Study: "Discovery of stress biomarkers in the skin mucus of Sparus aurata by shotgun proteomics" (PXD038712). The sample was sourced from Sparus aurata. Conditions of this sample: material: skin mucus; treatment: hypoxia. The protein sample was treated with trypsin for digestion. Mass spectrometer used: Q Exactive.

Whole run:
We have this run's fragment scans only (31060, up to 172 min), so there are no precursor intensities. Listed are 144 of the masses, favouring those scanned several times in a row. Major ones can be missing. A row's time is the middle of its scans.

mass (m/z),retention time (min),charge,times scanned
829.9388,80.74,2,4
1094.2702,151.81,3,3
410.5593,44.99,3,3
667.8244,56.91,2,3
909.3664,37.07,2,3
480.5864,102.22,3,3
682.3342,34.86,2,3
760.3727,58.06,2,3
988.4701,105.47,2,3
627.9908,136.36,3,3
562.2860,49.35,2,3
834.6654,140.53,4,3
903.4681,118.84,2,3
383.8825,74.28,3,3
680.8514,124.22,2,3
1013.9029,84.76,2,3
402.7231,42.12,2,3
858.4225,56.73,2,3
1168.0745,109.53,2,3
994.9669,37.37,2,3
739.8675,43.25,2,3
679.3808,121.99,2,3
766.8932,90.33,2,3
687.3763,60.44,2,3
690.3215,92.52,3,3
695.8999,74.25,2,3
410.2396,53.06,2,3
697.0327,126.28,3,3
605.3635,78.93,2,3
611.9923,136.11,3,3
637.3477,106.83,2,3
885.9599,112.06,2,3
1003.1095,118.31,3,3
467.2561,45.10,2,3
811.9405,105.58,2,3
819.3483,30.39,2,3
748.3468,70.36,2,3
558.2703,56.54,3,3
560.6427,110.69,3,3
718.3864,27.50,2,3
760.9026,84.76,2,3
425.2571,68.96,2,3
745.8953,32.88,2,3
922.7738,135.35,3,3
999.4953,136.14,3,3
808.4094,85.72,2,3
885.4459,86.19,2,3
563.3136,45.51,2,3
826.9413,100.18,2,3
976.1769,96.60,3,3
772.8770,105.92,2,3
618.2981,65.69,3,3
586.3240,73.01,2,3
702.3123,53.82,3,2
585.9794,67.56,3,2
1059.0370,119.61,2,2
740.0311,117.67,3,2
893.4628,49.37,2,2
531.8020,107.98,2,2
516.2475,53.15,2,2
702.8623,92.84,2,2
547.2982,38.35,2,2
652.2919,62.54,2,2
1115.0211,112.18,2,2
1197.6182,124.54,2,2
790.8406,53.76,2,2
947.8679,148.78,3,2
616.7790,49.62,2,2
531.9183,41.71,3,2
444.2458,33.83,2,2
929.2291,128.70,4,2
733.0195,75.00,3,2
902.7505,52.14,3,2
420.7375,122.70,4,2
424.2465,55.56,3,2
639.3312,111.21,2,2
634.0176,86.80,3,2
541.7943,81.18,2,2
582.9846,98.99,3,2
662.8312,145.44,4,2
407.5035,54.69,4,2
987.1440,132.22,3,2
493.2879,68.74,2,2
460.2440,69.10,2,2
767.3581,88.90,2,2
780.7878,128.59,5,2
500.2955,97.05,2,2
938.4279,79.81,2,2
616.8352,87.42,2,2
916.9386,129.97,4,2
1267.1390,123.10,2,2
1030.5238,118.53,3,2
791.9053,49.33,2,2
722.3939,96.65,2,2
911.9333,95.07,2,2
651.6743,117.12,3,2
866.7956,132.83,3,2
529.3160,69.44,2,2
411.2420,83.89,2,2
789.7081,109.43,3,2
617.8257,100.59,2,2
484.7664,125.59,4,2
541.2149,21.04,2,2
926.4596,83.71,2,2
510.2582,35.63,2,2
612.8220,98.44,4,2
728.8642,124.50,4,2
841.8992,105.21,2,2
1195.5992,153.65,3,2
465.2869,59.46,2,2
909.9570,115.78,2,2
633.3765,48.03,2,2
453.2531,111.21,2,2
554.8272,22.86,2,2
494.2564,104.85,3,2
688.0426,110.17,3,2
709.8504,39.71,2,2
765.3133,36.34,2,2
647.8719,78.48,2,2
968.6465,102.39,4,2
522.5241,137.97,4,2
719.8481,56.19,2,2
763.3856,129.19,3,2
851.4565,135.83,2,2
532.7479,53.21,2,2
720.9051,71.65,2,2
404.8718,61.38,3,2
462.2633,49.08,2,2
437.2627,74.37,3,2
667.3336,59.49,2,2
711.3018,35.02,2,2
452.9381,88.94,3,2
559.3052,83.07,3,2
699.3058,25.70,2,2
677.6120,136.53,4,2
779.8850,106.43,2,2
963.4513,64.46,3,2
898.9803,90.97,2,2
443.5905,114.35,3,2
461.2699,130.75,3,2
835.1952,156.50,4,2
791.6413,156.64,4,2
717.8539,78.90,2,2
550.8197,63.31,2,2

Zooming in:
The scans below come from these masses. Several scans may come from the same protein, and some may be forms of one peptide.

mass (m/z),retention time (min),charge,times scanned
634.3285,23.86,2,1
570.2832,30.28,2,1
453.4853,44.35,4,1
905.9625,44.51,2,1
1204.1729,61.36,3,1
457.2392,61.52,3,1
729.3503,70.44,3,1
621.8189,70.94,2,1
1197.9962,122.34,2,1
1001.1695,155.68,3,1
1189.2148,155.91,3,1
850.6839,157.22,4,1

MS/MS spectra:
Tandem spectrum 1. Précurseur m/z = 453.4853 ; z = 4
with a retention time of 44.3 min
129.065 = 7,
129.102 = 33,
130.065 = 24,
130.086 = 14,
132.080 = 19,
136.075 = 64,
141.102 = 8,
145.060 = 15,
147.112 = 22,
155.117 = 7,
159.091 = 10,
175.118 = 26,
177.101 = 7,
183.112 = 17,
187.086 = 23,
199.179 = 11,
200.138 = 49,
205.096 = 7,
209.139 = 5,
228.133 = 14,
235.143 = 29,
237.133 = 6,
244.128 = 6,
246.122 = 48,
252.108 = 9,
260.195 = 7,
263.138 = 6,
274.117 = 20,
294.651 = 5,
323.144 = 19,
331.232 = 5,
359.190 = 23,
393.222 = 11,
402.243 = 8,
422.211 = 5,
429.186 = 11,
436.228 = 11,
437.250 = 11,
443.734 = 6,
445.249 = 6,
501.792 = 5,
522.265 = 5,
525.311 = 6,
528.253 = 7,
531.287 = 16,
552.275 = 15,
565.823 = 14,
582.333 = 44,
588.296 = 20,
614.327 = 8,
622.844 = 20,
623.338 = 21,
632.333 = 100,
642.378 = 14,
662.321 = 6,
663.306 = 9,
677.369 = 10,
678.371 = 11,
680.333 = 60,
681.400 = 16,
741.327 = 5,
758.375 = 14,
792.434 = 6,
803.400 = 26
Explained peaks:
147.11	y1
260.20	y2
331.23	y3
525.31	y5
582.33	y6
681.40	y7
145.06	b2
244.13	b3
129.10	y1-H2O
130.09	y1-NH3
792.43	y8-NH3
663.31	b14-H2O^2
136.08	immonium Y
Rank 1: SGVYQHVSGSQVGGHAIK - 90%
From: Cathepsin B (CTSB, A0A671UWB0)

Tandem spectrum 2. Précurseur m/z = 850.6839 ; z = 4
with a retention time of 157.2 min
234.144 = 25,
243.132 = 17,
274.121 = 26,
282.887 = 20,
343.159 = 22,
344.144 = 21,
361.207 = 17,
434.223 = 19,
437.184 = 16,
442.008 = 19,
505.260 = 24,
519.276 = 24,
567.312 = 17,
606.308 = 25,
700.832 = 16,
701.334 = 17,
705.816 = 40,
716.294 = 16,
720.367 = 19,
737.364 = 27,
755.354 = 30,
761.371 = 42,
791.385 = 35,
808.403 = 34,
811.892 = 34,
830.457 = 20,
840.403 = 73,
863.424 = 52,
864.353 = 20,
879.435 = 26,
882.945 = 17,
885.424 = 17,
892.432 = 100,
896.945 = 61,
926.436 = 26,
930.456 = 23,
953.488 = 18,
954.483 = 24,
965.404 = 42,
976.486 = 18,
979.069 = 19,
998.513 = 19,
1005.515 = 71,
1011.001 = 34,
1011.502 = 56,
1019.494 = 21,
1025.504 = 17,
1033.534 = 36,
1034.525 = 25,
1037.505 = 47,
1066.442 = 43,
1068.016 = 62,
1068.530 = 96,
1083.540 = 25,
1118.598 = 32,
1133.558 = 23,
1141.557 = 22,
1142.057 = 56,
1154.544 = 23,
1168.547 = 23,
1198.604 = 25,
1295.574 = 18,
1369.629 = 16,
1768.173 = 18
Explained peaks:
234.14	y2
434.22	y4
505.26	y5
606.31	y6
791.39	y8
892.43	y9
1005.52	y10
1118.60	y11
243.13	b2
885.42	b7
998.51	b8
705.82	b11^2
755.35	b12^2
811.89	b13^2
840.40	b14^2
896.95	b15^2
953.49	b16^2
1011.00	b17^2
1068.02	b18^2
1141.56	b19^2
761.37	b19^3
274.12	int(IC(+57.02))
343.16	int(LDN)
1011.50	b17^2 M+1
1142.06	b19^2 M+1
Rank 1: IERELEDIC(+57.02)HDVLGLLDNFLITNATAAESK - 99%
From: Tyrosine 3-monooxygenase/tryptophan 5-monooxygenase activation protein beta (YWHAB, A0A671XKB9)

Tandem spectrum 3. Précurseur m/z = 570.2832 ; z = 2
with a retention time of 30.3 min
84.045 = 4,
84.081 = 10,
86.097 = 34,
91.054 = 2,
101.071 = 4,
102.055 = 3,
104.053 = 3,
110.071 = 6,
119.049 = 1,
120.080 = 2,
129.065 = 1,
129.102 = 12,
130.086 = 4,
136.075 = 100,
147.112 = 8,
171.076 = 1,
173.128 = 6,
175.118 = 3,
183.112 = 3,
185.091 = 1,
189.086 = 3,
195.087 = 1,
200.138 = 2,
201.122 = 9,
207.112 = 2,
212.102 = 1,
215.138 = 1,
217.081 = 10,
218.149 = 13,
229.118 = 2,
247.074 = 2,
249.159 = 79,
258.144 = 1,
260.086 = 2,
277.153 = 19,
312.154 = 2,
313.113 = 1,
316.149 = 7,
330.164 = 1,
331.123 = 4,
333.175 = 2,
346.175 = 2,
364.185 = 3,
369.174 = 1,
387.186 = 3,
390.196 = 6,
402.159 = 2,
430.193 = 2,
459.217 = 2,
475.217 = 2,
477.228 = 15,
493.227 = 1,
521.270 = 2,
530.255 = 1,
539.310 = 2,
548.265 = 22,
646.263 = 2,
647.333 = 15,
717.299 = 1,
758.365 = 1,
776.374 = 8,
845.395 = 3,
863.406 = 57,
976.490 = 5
Explained peaks:
147.11	y1
218.15	y2
333.18	y3
390.20	y4
477.23	y5
548.27	y6
647.33	y7
776.37	y8
863.41	y9
976.49	y10
277.15	b2
364.19	b3
493.23	b4
129.10	y1-H2O
130.09	y1-NH3
200.14	y2-H2O
201.12	y2-NH3
316.15	y3-NH3
459.22	y5-H2O
530.26	y6-H2O
758.37	y8-H2O
845.40	y9-H2O
346.18	b3-H2O
475.22	b4-H2O
249.16	a2
189.09	int(SE-CO)
217.08	int(SE)
229.12	int(EV)
258.14	int(VAS)
260.09	int(SGD)
312.15	int(LSE-H2O)
330.16	int(LSE)
331.12	int(ASGD)
387.19	int(SEVA)
84.05	immonium E-H2O
84.08	immonium K-NH3
86.10	immonium L/I
102.06	immonium E
136.08	immonium Y
Rank 1: YLSEVASGDAK - 99%
From: Tyrosine 3-monooxygenase/tryptophan 5-monooxygenase activation protein beta (YWHAB, A0A671XKB9)

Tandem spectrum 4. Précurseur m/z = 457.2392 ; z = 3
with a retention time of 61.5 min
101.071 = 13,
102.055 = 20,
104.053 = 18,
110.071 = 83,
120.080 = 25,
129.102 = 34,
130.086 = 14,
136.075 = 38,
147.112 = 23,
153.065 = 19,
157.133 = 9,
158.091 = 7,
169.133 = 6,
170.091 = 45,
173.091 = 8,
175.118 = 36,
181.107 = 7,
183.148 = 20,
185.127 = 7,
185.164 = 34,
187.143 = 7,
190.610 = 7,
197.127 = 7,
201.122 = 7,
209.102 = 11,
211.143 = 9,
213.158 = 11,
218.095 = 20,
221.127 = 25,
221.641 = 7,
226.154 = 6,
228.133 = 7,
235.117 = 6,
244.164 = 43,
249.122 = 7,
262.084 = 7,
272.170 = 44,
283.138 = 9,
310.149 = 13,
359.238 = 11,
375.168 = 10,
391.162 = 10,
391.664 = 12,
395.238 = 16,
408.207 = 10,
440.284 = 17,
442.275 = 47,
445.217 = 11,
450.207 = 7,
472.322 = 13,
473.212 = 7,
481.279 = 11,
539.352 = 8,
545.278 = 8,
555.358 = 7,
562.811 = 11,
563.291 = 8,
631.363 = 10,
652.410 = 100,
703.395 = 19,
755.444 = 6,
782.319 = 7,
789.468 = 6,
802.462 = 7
Explained peaks:
175.12	y1
442.28	y4
221.64	y4^2
555.36	y5
652.41	y6
789.47	y7
395.24	y7^2
481.28	y9^2
562.81	y10^2
158.09	y1-NH3
218.10	a2
310.15	int(TAH)
473.21	int(YTAH)
104.05	immonium M
110.07	immonium H
136.08	immonium Y
Rank 1: NMYTAHPLPIGR - 99%
From: Protein argonaute-4 (EIF2C4, A0A671VC32)

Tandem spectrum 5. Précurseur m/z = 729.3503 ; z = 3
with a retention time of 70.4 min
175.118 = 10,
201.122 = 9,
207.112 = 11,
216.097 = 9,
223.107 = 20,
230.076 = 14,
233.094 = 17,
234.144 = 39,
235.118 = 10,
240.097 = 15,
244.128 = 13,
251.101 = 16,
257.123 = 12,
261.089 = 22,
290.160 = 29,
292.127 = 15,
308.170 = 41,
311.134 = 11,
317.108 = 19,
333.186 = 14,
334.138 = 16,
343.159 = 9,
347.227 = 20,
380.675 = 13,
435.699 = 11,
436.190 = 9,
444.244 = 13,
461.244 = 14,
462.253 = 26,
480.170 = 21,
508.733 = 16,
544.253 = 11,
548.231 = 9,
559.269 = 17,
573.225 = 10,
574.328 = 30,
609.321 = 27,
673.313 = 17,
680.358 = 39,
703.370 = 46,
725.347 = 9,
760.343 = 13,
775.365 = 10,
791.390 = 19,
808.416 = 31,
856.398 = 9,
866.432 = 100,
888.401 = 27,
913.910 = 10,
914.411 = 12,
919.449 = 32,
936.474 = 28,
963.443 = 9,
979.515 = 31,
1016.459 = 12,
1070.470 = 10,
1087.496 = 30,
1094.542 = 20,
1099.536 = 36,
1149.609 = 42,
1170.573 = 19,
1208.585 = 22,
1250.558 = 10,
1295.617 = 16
Explained peaks:
234.14	y2
347.23	y3
462.25	y4
609.32	y5
680.36	y6
808.42	y7
936.47	y8
1099.54	y9
1170.57	y10
244.13	b2
444.24	b4
559.27	b5
673.31	b6
760.34	b7
380.68	b7^2
888.40	b8
1016.46	b9
508.73	b9^2
1087.50	b10
544.25	b10^2
1250.56	b11
791.39	y7-NH3
919.45	y8-NH3
963.44	y17-NH3^2
435.70	b8-H2O^2
436.19	b8-NH3^2
1070.47	b10-NH3
201.12	int(TV)
216.10	int(SQ)
230.08	int(DN)
257.12	int(QQ)
292.13	int(YQ)
317.11	int(DNS)
334.14	int(AFD)
Rank 1: KDTVDNSQQAYQQAFDISK - 99%
From: Tyrosine 3-monooxygenase/tryptophan 5-monooxygenase activation protein beta (YWHAB, A0A671XKB9)

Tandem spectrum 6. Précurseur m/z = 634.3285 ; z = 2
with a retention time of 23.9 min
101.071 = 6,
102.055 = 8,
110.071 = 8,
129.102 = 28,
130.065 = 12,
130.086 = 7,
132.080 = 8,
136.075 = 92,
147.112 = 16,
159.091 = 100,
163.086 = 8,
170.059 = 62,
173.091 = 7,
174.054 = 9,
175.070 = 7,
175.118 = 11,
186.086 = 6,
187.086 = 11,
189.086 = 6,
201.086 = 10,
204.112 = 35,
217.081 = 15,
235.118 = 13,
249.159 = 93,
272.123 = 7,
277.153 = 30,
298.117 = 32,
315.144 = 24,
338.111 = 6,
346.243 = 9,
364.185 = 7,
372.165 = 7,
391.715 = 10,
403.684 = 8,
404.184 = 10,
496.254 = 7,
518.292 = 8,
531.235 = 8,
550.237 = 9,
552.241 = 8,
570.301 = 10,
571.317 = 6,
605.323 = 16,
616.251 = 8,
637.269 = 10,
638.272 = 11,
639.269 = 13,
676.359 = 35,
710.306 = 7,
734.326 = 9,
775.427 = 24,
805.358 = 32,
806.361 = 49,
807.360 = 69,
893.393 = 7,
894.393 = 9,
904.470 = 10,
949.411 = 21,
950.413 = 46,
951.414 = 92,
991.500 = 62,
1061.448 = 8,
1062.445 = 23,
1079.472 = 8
Compared with scan 3, this peptide measures about 128.09 Da heavier. Shared peaks include scan 3's b2, b3 and y1. Shifted by that mass: scan 3's y2 to 346.24 (y3 here), y4 to 518.29 (y5 here), y5 to 605.32 (y6 here), y6 to 676.36 (y7 here), y7 to 775.43 (y8 here).
Explained peaks:
147.11	y1
346.24	y3
518.29	y5
605.32	y6
676.36	y7
775.43	y8
904.47	y9
991.50	y10
496.25	y10^2
277.15	b2
364.19	b3
129.10	y1-H2O
130.09	y1-NH3
249.16	a2
102.06	immonium E
136.08	immonium Y
Rank 1: YLSEVASGDAKK - 99%
From: Tyrosine 3-monooxygenase/tryptophan 5-monooxygenase activation protein beta (YWHAB, A0A671XKB9)

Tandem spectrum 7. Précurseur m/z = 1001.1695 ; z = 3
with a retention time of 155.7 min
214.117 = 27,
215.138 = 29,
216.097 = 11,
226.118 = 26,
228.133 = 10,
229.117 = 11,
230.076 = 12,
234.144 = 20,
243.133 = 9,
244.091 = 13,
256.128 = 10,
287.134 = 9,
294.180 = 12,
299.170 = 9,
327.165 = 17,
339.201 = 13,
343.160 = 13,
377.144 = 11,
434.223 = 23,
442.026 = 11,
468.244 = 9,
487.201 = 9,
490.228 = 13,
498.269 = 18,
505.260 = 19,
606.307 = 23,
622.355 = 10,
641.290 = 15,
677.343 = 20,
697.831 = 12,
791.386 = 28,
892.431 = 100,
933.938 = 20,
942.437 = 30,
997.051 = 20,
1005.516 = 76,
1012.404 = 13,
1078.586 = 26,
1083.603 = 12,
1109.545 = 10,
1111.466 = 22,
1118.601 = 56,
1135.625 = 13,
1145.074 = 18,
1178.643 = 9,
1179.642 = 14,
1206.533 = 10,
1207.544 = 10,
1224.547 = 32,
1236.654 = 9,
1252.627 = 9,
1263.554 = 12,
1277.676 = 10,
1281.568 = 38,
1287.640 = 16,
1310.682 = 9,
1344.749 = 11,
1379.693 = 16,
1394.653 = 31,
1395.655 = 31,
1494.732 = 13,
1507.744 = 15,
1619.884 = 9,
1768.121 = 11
Compared with scan 2, the neutral mass is about 398.22 Da lighter. Recurring here: scan 2's y2, y4, y5, y6, y8, y9, y10 and y11. Shifted by that mass, divided by the ion's charge: scan 2's b7 to 487.20 (b4 here), b14^2 to 641.29 (b11^2 here), b15^2 to 697.83 (b12^2 here), b19^2 to 942.44 (b16^2 here).
Explained peaks:
234.14	y2
434.22	y4
505.26	y5
606.31	y6
677.34	y7
791.39	y8
892.43	y9
1005.52	y10
1118.60	y11
1494.73	y14
243.13	b2
487.20	b4
1012.40	b8
1111.47	b9
1224.55	b10
1281.57	b11
641.29	b11^2
1394.65	b12
697.83	b12^2
1507.74	b13
942.44	b16^2
1206.53	b10-H2O
1263.55	b11-H2O
215.14	a2
216.10	int(TN)
229.12	int(DI)
230.08	int(DN)
287.13	int(TNA)
343.16	int(LDN)
377.14	int(DNF)
490.23	int(LDNF)
1207.54	b10-H2O M+1
1395.66	b12 M+1
Rank 1: ELEDIC(+57.02)HDVLGLLDNFLITNATAAESK - 99%
From: Tyrosine 3-monooxygenase/tryptophan 5-monooxygenase activation protein beta (YWHAB, A0A671XKB9)

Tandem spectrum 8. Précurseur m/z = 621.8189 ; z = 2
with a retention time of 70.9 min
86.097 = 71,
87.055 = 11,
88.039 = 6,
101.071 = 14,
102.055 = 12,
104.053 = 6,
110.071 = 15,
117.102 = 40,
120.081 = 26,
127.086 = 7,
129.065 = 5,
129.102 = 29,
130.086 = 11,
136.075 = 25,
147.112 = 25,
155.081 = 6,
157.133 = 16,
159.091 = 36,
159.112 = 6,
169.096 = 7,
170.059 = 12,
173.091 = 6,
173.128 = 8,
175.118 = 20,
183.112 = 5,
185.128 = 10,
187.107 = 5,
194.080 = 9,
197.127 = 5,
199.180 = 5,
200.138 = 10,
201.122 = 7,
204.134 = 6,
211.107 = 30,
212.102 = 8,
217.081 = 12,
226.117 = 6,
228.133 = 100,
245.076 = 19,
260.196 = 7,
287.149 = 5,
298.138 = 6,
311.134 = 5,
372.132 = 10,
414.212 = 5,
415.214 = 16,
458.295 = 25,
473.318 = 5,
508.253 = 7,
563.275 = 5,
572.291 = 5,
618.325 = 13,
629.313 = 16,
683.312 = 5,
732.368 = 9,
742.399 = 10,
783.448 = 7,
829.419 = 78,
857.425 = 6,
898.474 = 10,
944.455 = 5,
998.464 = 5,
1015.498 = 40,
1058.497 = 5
Explained peaks:
147.11	y1
260.20	y2
458.30	y4
618.33	y5
732.37	y6
829.42	y7
415.21	y7^2
1015.50	y8
508.25	y8^2
228.13	b2
414.21	b3
129.10	y1-H2O
130.09	y1-NH3
998.46	y8-NH3
563.28	y9-H2O^2
211.11	b2-NH3
200.14	a2
212.10	int(PN)
372.13	int(PNC(+57.02))
683.31	int(PNC(+57.02)PTL)
86.10	immonium L/I
87.06	immonium N
101.07	immonium Q
159.09	immonium W
Rank 1: VQWPNC(+57.02)PTLK - 99%
From: Cathepsin B (CTSB, A0A671UWB0)

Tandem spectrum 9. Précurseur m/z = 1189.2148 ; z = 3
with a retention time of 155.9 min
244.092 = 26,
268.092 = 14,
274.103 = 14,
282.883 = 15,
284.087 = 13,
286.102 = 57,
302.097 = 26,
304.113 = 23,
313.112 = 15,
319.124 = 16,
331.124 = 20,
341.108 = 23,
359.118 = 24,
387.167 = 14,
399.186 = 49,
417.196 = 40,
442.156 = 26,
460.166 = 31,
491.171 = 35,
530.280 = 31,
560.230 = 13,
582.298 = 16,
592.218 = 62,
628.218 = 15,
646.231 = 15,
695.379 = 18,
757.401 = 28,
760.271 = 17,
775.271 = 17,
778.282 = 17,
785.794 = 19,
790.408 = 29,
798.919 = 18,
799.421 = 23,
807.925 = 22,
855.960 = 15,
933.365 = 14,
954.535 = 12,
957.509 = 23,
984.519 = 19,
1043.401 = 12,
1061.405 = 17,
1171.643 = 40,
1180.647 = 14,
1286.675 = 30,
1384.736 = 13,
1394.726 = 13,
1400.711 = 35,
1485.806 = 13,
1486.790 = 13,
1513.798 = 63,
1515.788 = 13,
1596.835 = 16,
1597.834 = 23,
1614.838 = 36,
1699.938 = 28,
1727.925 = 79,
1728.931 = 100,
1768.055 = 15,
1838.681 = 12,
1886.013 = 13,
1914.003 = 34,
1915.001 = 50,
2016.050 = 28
Explained peaks:
319.12	y3
491.17	y5
592.22	y6
778.28	y8
1838.68	y17
304.11	b3
417.20	b4
530.28	b5
1171.64	b10
1286.68	b11
1400.71	b12
1513.80	b13
757.40	b13^2
1614.84	b14
807.93	b14^2
1727.93	b15
1914.00	b16
957.51	b16^2
244.09	y2-H2O
302.10	y3-NH3
760.27	y8-H2O
286.10	b3-H2O
399.19	b4-H2O
1596.84	b14-H2O
798.92	b14-H2O^2
799.42	b14-NH3^2
855.96	b15-NH3^2
1485.81	a13
1699.94	a15
1886.01	a16
274.10	int(TGD)
313.11	int(SEN-H2O)
331.12	int(SEN)
359.12	int(GDGE)
1597.83	b14-H2O M+1
1728.93	b15 M+1
1915.00	b16 M+1
Rank 1: DSTLIMQLLRDNLTLWTSENQADEGETGDGEN - 90%
From: Tyrosine 3-monooxygenase/tryptophan 5-monooxygenase activation protein beta (YWHAB, A0A671XKB9)

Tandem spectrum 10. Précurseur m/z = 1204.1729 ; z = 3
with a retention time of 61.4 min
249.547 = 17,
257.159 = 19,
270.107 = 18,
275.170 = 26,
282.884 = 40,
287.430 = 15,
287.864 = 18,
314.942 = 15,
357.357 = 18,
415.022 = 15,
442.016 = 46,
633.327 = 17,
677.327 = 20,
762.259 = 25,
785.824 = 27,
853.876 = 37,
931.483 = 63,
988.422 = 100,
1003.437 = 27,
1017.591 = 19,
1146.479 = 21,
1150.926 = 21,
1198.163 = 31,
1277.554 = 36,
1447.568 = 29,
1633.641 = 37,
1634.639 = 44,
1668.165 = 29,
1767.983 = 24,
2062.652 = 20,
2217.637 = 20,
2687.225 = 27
Explained peaks:
275.17	y2
1277.55	y12
853.88	y16^2
988.42	y19^2
762.26	b7
1003.44	b9
1447.57	b13
1633.64	b15
257.16	y2-H2O
270.11	int(PGD)
1634.64	b15 M+1
Rank 1: GDVDDMEKIEAEDGEPGDQATEGDADKDTNADQK with an M+2 precursor - 60%
From: Heterogeneous nuclear ribonucleoprotein U (HNRNPU, A0A671WKQ2), if the peptide is right

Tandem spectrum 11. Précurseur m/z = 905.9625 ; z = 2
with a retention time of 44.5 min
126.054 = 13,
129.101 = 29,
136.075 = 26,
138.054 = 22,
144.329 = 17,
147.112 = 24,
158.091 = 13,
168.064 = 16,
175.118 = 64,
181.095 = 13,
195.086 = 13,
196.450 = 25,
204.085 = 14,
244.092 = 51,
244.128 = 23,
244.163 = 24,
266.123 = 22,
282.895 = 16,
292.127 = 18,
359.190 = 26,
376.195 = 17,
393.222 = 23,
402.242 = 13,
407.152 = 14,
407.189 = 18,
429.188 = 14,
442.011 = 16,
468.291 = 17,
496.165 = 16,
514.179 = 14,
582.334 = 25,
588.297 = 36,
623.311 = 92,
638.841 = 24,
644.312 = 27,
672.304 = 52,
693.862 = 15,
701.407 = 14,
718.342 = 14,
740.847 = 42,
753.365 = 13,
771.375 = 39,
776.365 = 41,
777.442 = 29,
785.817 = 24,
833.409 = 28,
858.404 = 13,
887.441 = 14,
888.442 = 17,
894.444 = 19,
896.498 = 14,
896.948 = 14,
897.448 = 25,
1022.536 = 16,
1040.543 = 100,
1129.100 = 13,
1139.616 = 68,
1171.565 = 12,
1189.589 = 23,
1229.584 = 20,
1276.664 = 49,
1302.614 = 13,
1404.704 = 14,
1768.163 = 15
Same neutral mass as scan 1, in a different charge state and at about the same time. The peaks in common include scan 1's b3, y1 and y6.
Explained peaks:
147.11	y1
468.29	y4
582.33	y6
896.50	y9
1040.54	y11
1139.62	y12
1276.66	y13
638.84	y13^2
244.13	b3
407.19	b4
672.30	b6
771.38	b7
858.40	b8
1229.58	b12
740.85	b15^2
776.37	b16^2
129.10	y1-H2O
1022.54	y11-H2O
693.86	y14-H2O^2
753.37	b7-H2O
644.31	a6
896.95	p-H2O^2
897.45	p-NH3^2
195.09	int(GH)
266.12	int(QH)
292.13	int(YQ)
429.19	int(YQH)
136.08	immonium Y
Rank 1: SGVYQHVSGSQVGGHAIK - 99%
From: Cathepsin B (CTSB, A0A671UWB0)

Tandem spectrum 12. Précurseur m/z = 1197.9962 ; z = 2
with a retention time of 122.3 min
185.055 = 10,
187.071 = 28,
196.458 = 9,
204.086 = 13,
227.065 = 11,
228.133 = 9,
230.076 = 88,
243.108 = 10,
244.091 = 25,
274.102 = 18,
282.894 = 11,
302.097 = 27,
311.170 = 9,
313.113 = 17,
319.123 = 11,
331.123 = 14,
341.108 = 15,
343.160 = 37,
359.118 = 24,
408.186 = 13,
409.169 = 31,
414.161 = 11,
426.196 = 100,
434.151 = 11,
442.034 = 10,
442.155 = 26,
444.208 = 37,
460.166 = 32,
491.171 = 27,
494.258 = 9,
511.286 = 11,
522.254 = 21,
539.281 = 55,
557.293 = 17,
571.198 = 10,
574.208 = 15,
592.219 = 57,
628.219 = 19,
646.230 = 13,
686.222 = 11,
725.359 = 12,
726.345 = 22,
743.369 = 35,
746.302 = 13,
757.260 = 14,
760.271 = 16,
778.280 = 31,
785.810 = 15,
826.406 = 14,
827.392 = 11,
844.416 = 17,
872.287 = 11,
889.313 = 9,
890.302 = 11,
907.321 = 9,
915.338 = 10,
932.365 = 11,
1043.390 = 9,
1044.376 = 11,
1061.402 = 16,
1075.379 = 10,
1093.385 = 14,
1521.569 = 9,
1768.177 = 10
Compared with scan 9, this peptide measures about 1170.64 Da lighter. Recurring here: scan 9's y3, y5, y6 and y8. Moved by the same mass: scan 9's b13 to 343.16 (b3 here), b15 to 557.29 (b5 here), b16 to 743.37 (b6 here).
Explained peaks:
319.12	y3
434.15	y4
491.17	y5
592.22	y6
778.28	y8
907.32	y9
1093.39	y11
230.08	b2
343.16	b3
444.21	b4
557.29	b5
743.37	b6
844.42	b7
244.09	y2-H2O
302.10	y3-NH3
574.21	y6-H2O
760.27	y8-H2O
889.31	y9-H2O
890.30	y9-NH3
1075.38	y11-H2O
426.20	b4-H2O
539.28	b5-H2O
725.36	b6-H2O
726.35	b6-NH3
826.41	b7-H2O
827.39	b7-NH3
187.07	int(AD)
228.13	int(NL)
243.11	int(NQ)
274.10	int(TGD)
313.11	int(SEN-H2O)
331.12	int(SEN)
359.12	int(GDGE)
Rank 1: DNLTLWTSENQADEGETGDGEN - 99%
From: Tyrosine 3-monooxygenase/tryptophan 5-monooxygenase activation protein beta (YWHAB, A0A671XKB9)

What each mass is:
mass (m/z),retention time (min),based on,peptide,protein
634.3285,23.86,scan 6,YLSEVASGDAKK,YWHAB
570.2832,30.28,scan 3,YLSEVASGDAK,YWHAB
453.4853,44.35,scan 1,SGVYQHVSGSQVGGHAIK,CTSB
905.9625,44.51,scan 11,SGVYQHVSGSQVGGHAIK,CTSB
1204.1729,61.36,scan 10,GDVDDMEKIEAEDGEPGDQATEGDADKDTNADQK with an M+2 precursor (uncertain),"HNRNPU, if the peptide is right"
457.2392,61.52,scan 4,NMYTAHPLPIGR,EIF2C4
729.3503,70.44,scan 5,KDTVDNSQQAYQQAFDISK,YWHAB
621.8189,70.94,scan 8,VQWPNC(+57.02)PTLK,CTSB
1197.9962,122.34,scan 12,DNLTLWTSENQADEGETGDGEN,YWHAB
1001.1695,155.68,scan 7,ELEDIC(+57.02)HDVLGLLDNFLITNATAAESK,YWHAB
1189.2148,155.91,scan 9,DSTLIMQLLRDNLTLWTSENQADEGETGDGEN,YWHAB
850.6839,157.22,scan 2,IERELEDIC(+57.02)HDVLGLLDNFLITNATAAESK,YWHAB

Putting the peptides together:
- Scans 1, 8 and 11: 2 peptides of Cathepsin B (CTSB, A0A671UWB0). These scans cover residues 87-96 and 263-280 of its 330 residues.
- Scans 2, 3, 5, 6, 7, 9 and 12: 7 peptides of Tyrosine 3-monooxygenase/tryptophan 5-monooxygenase activation protein beta (YWHAB, A0A671XKB9). These scans cover residues 86-115, 128-157 and 213-244 of its 244 residues.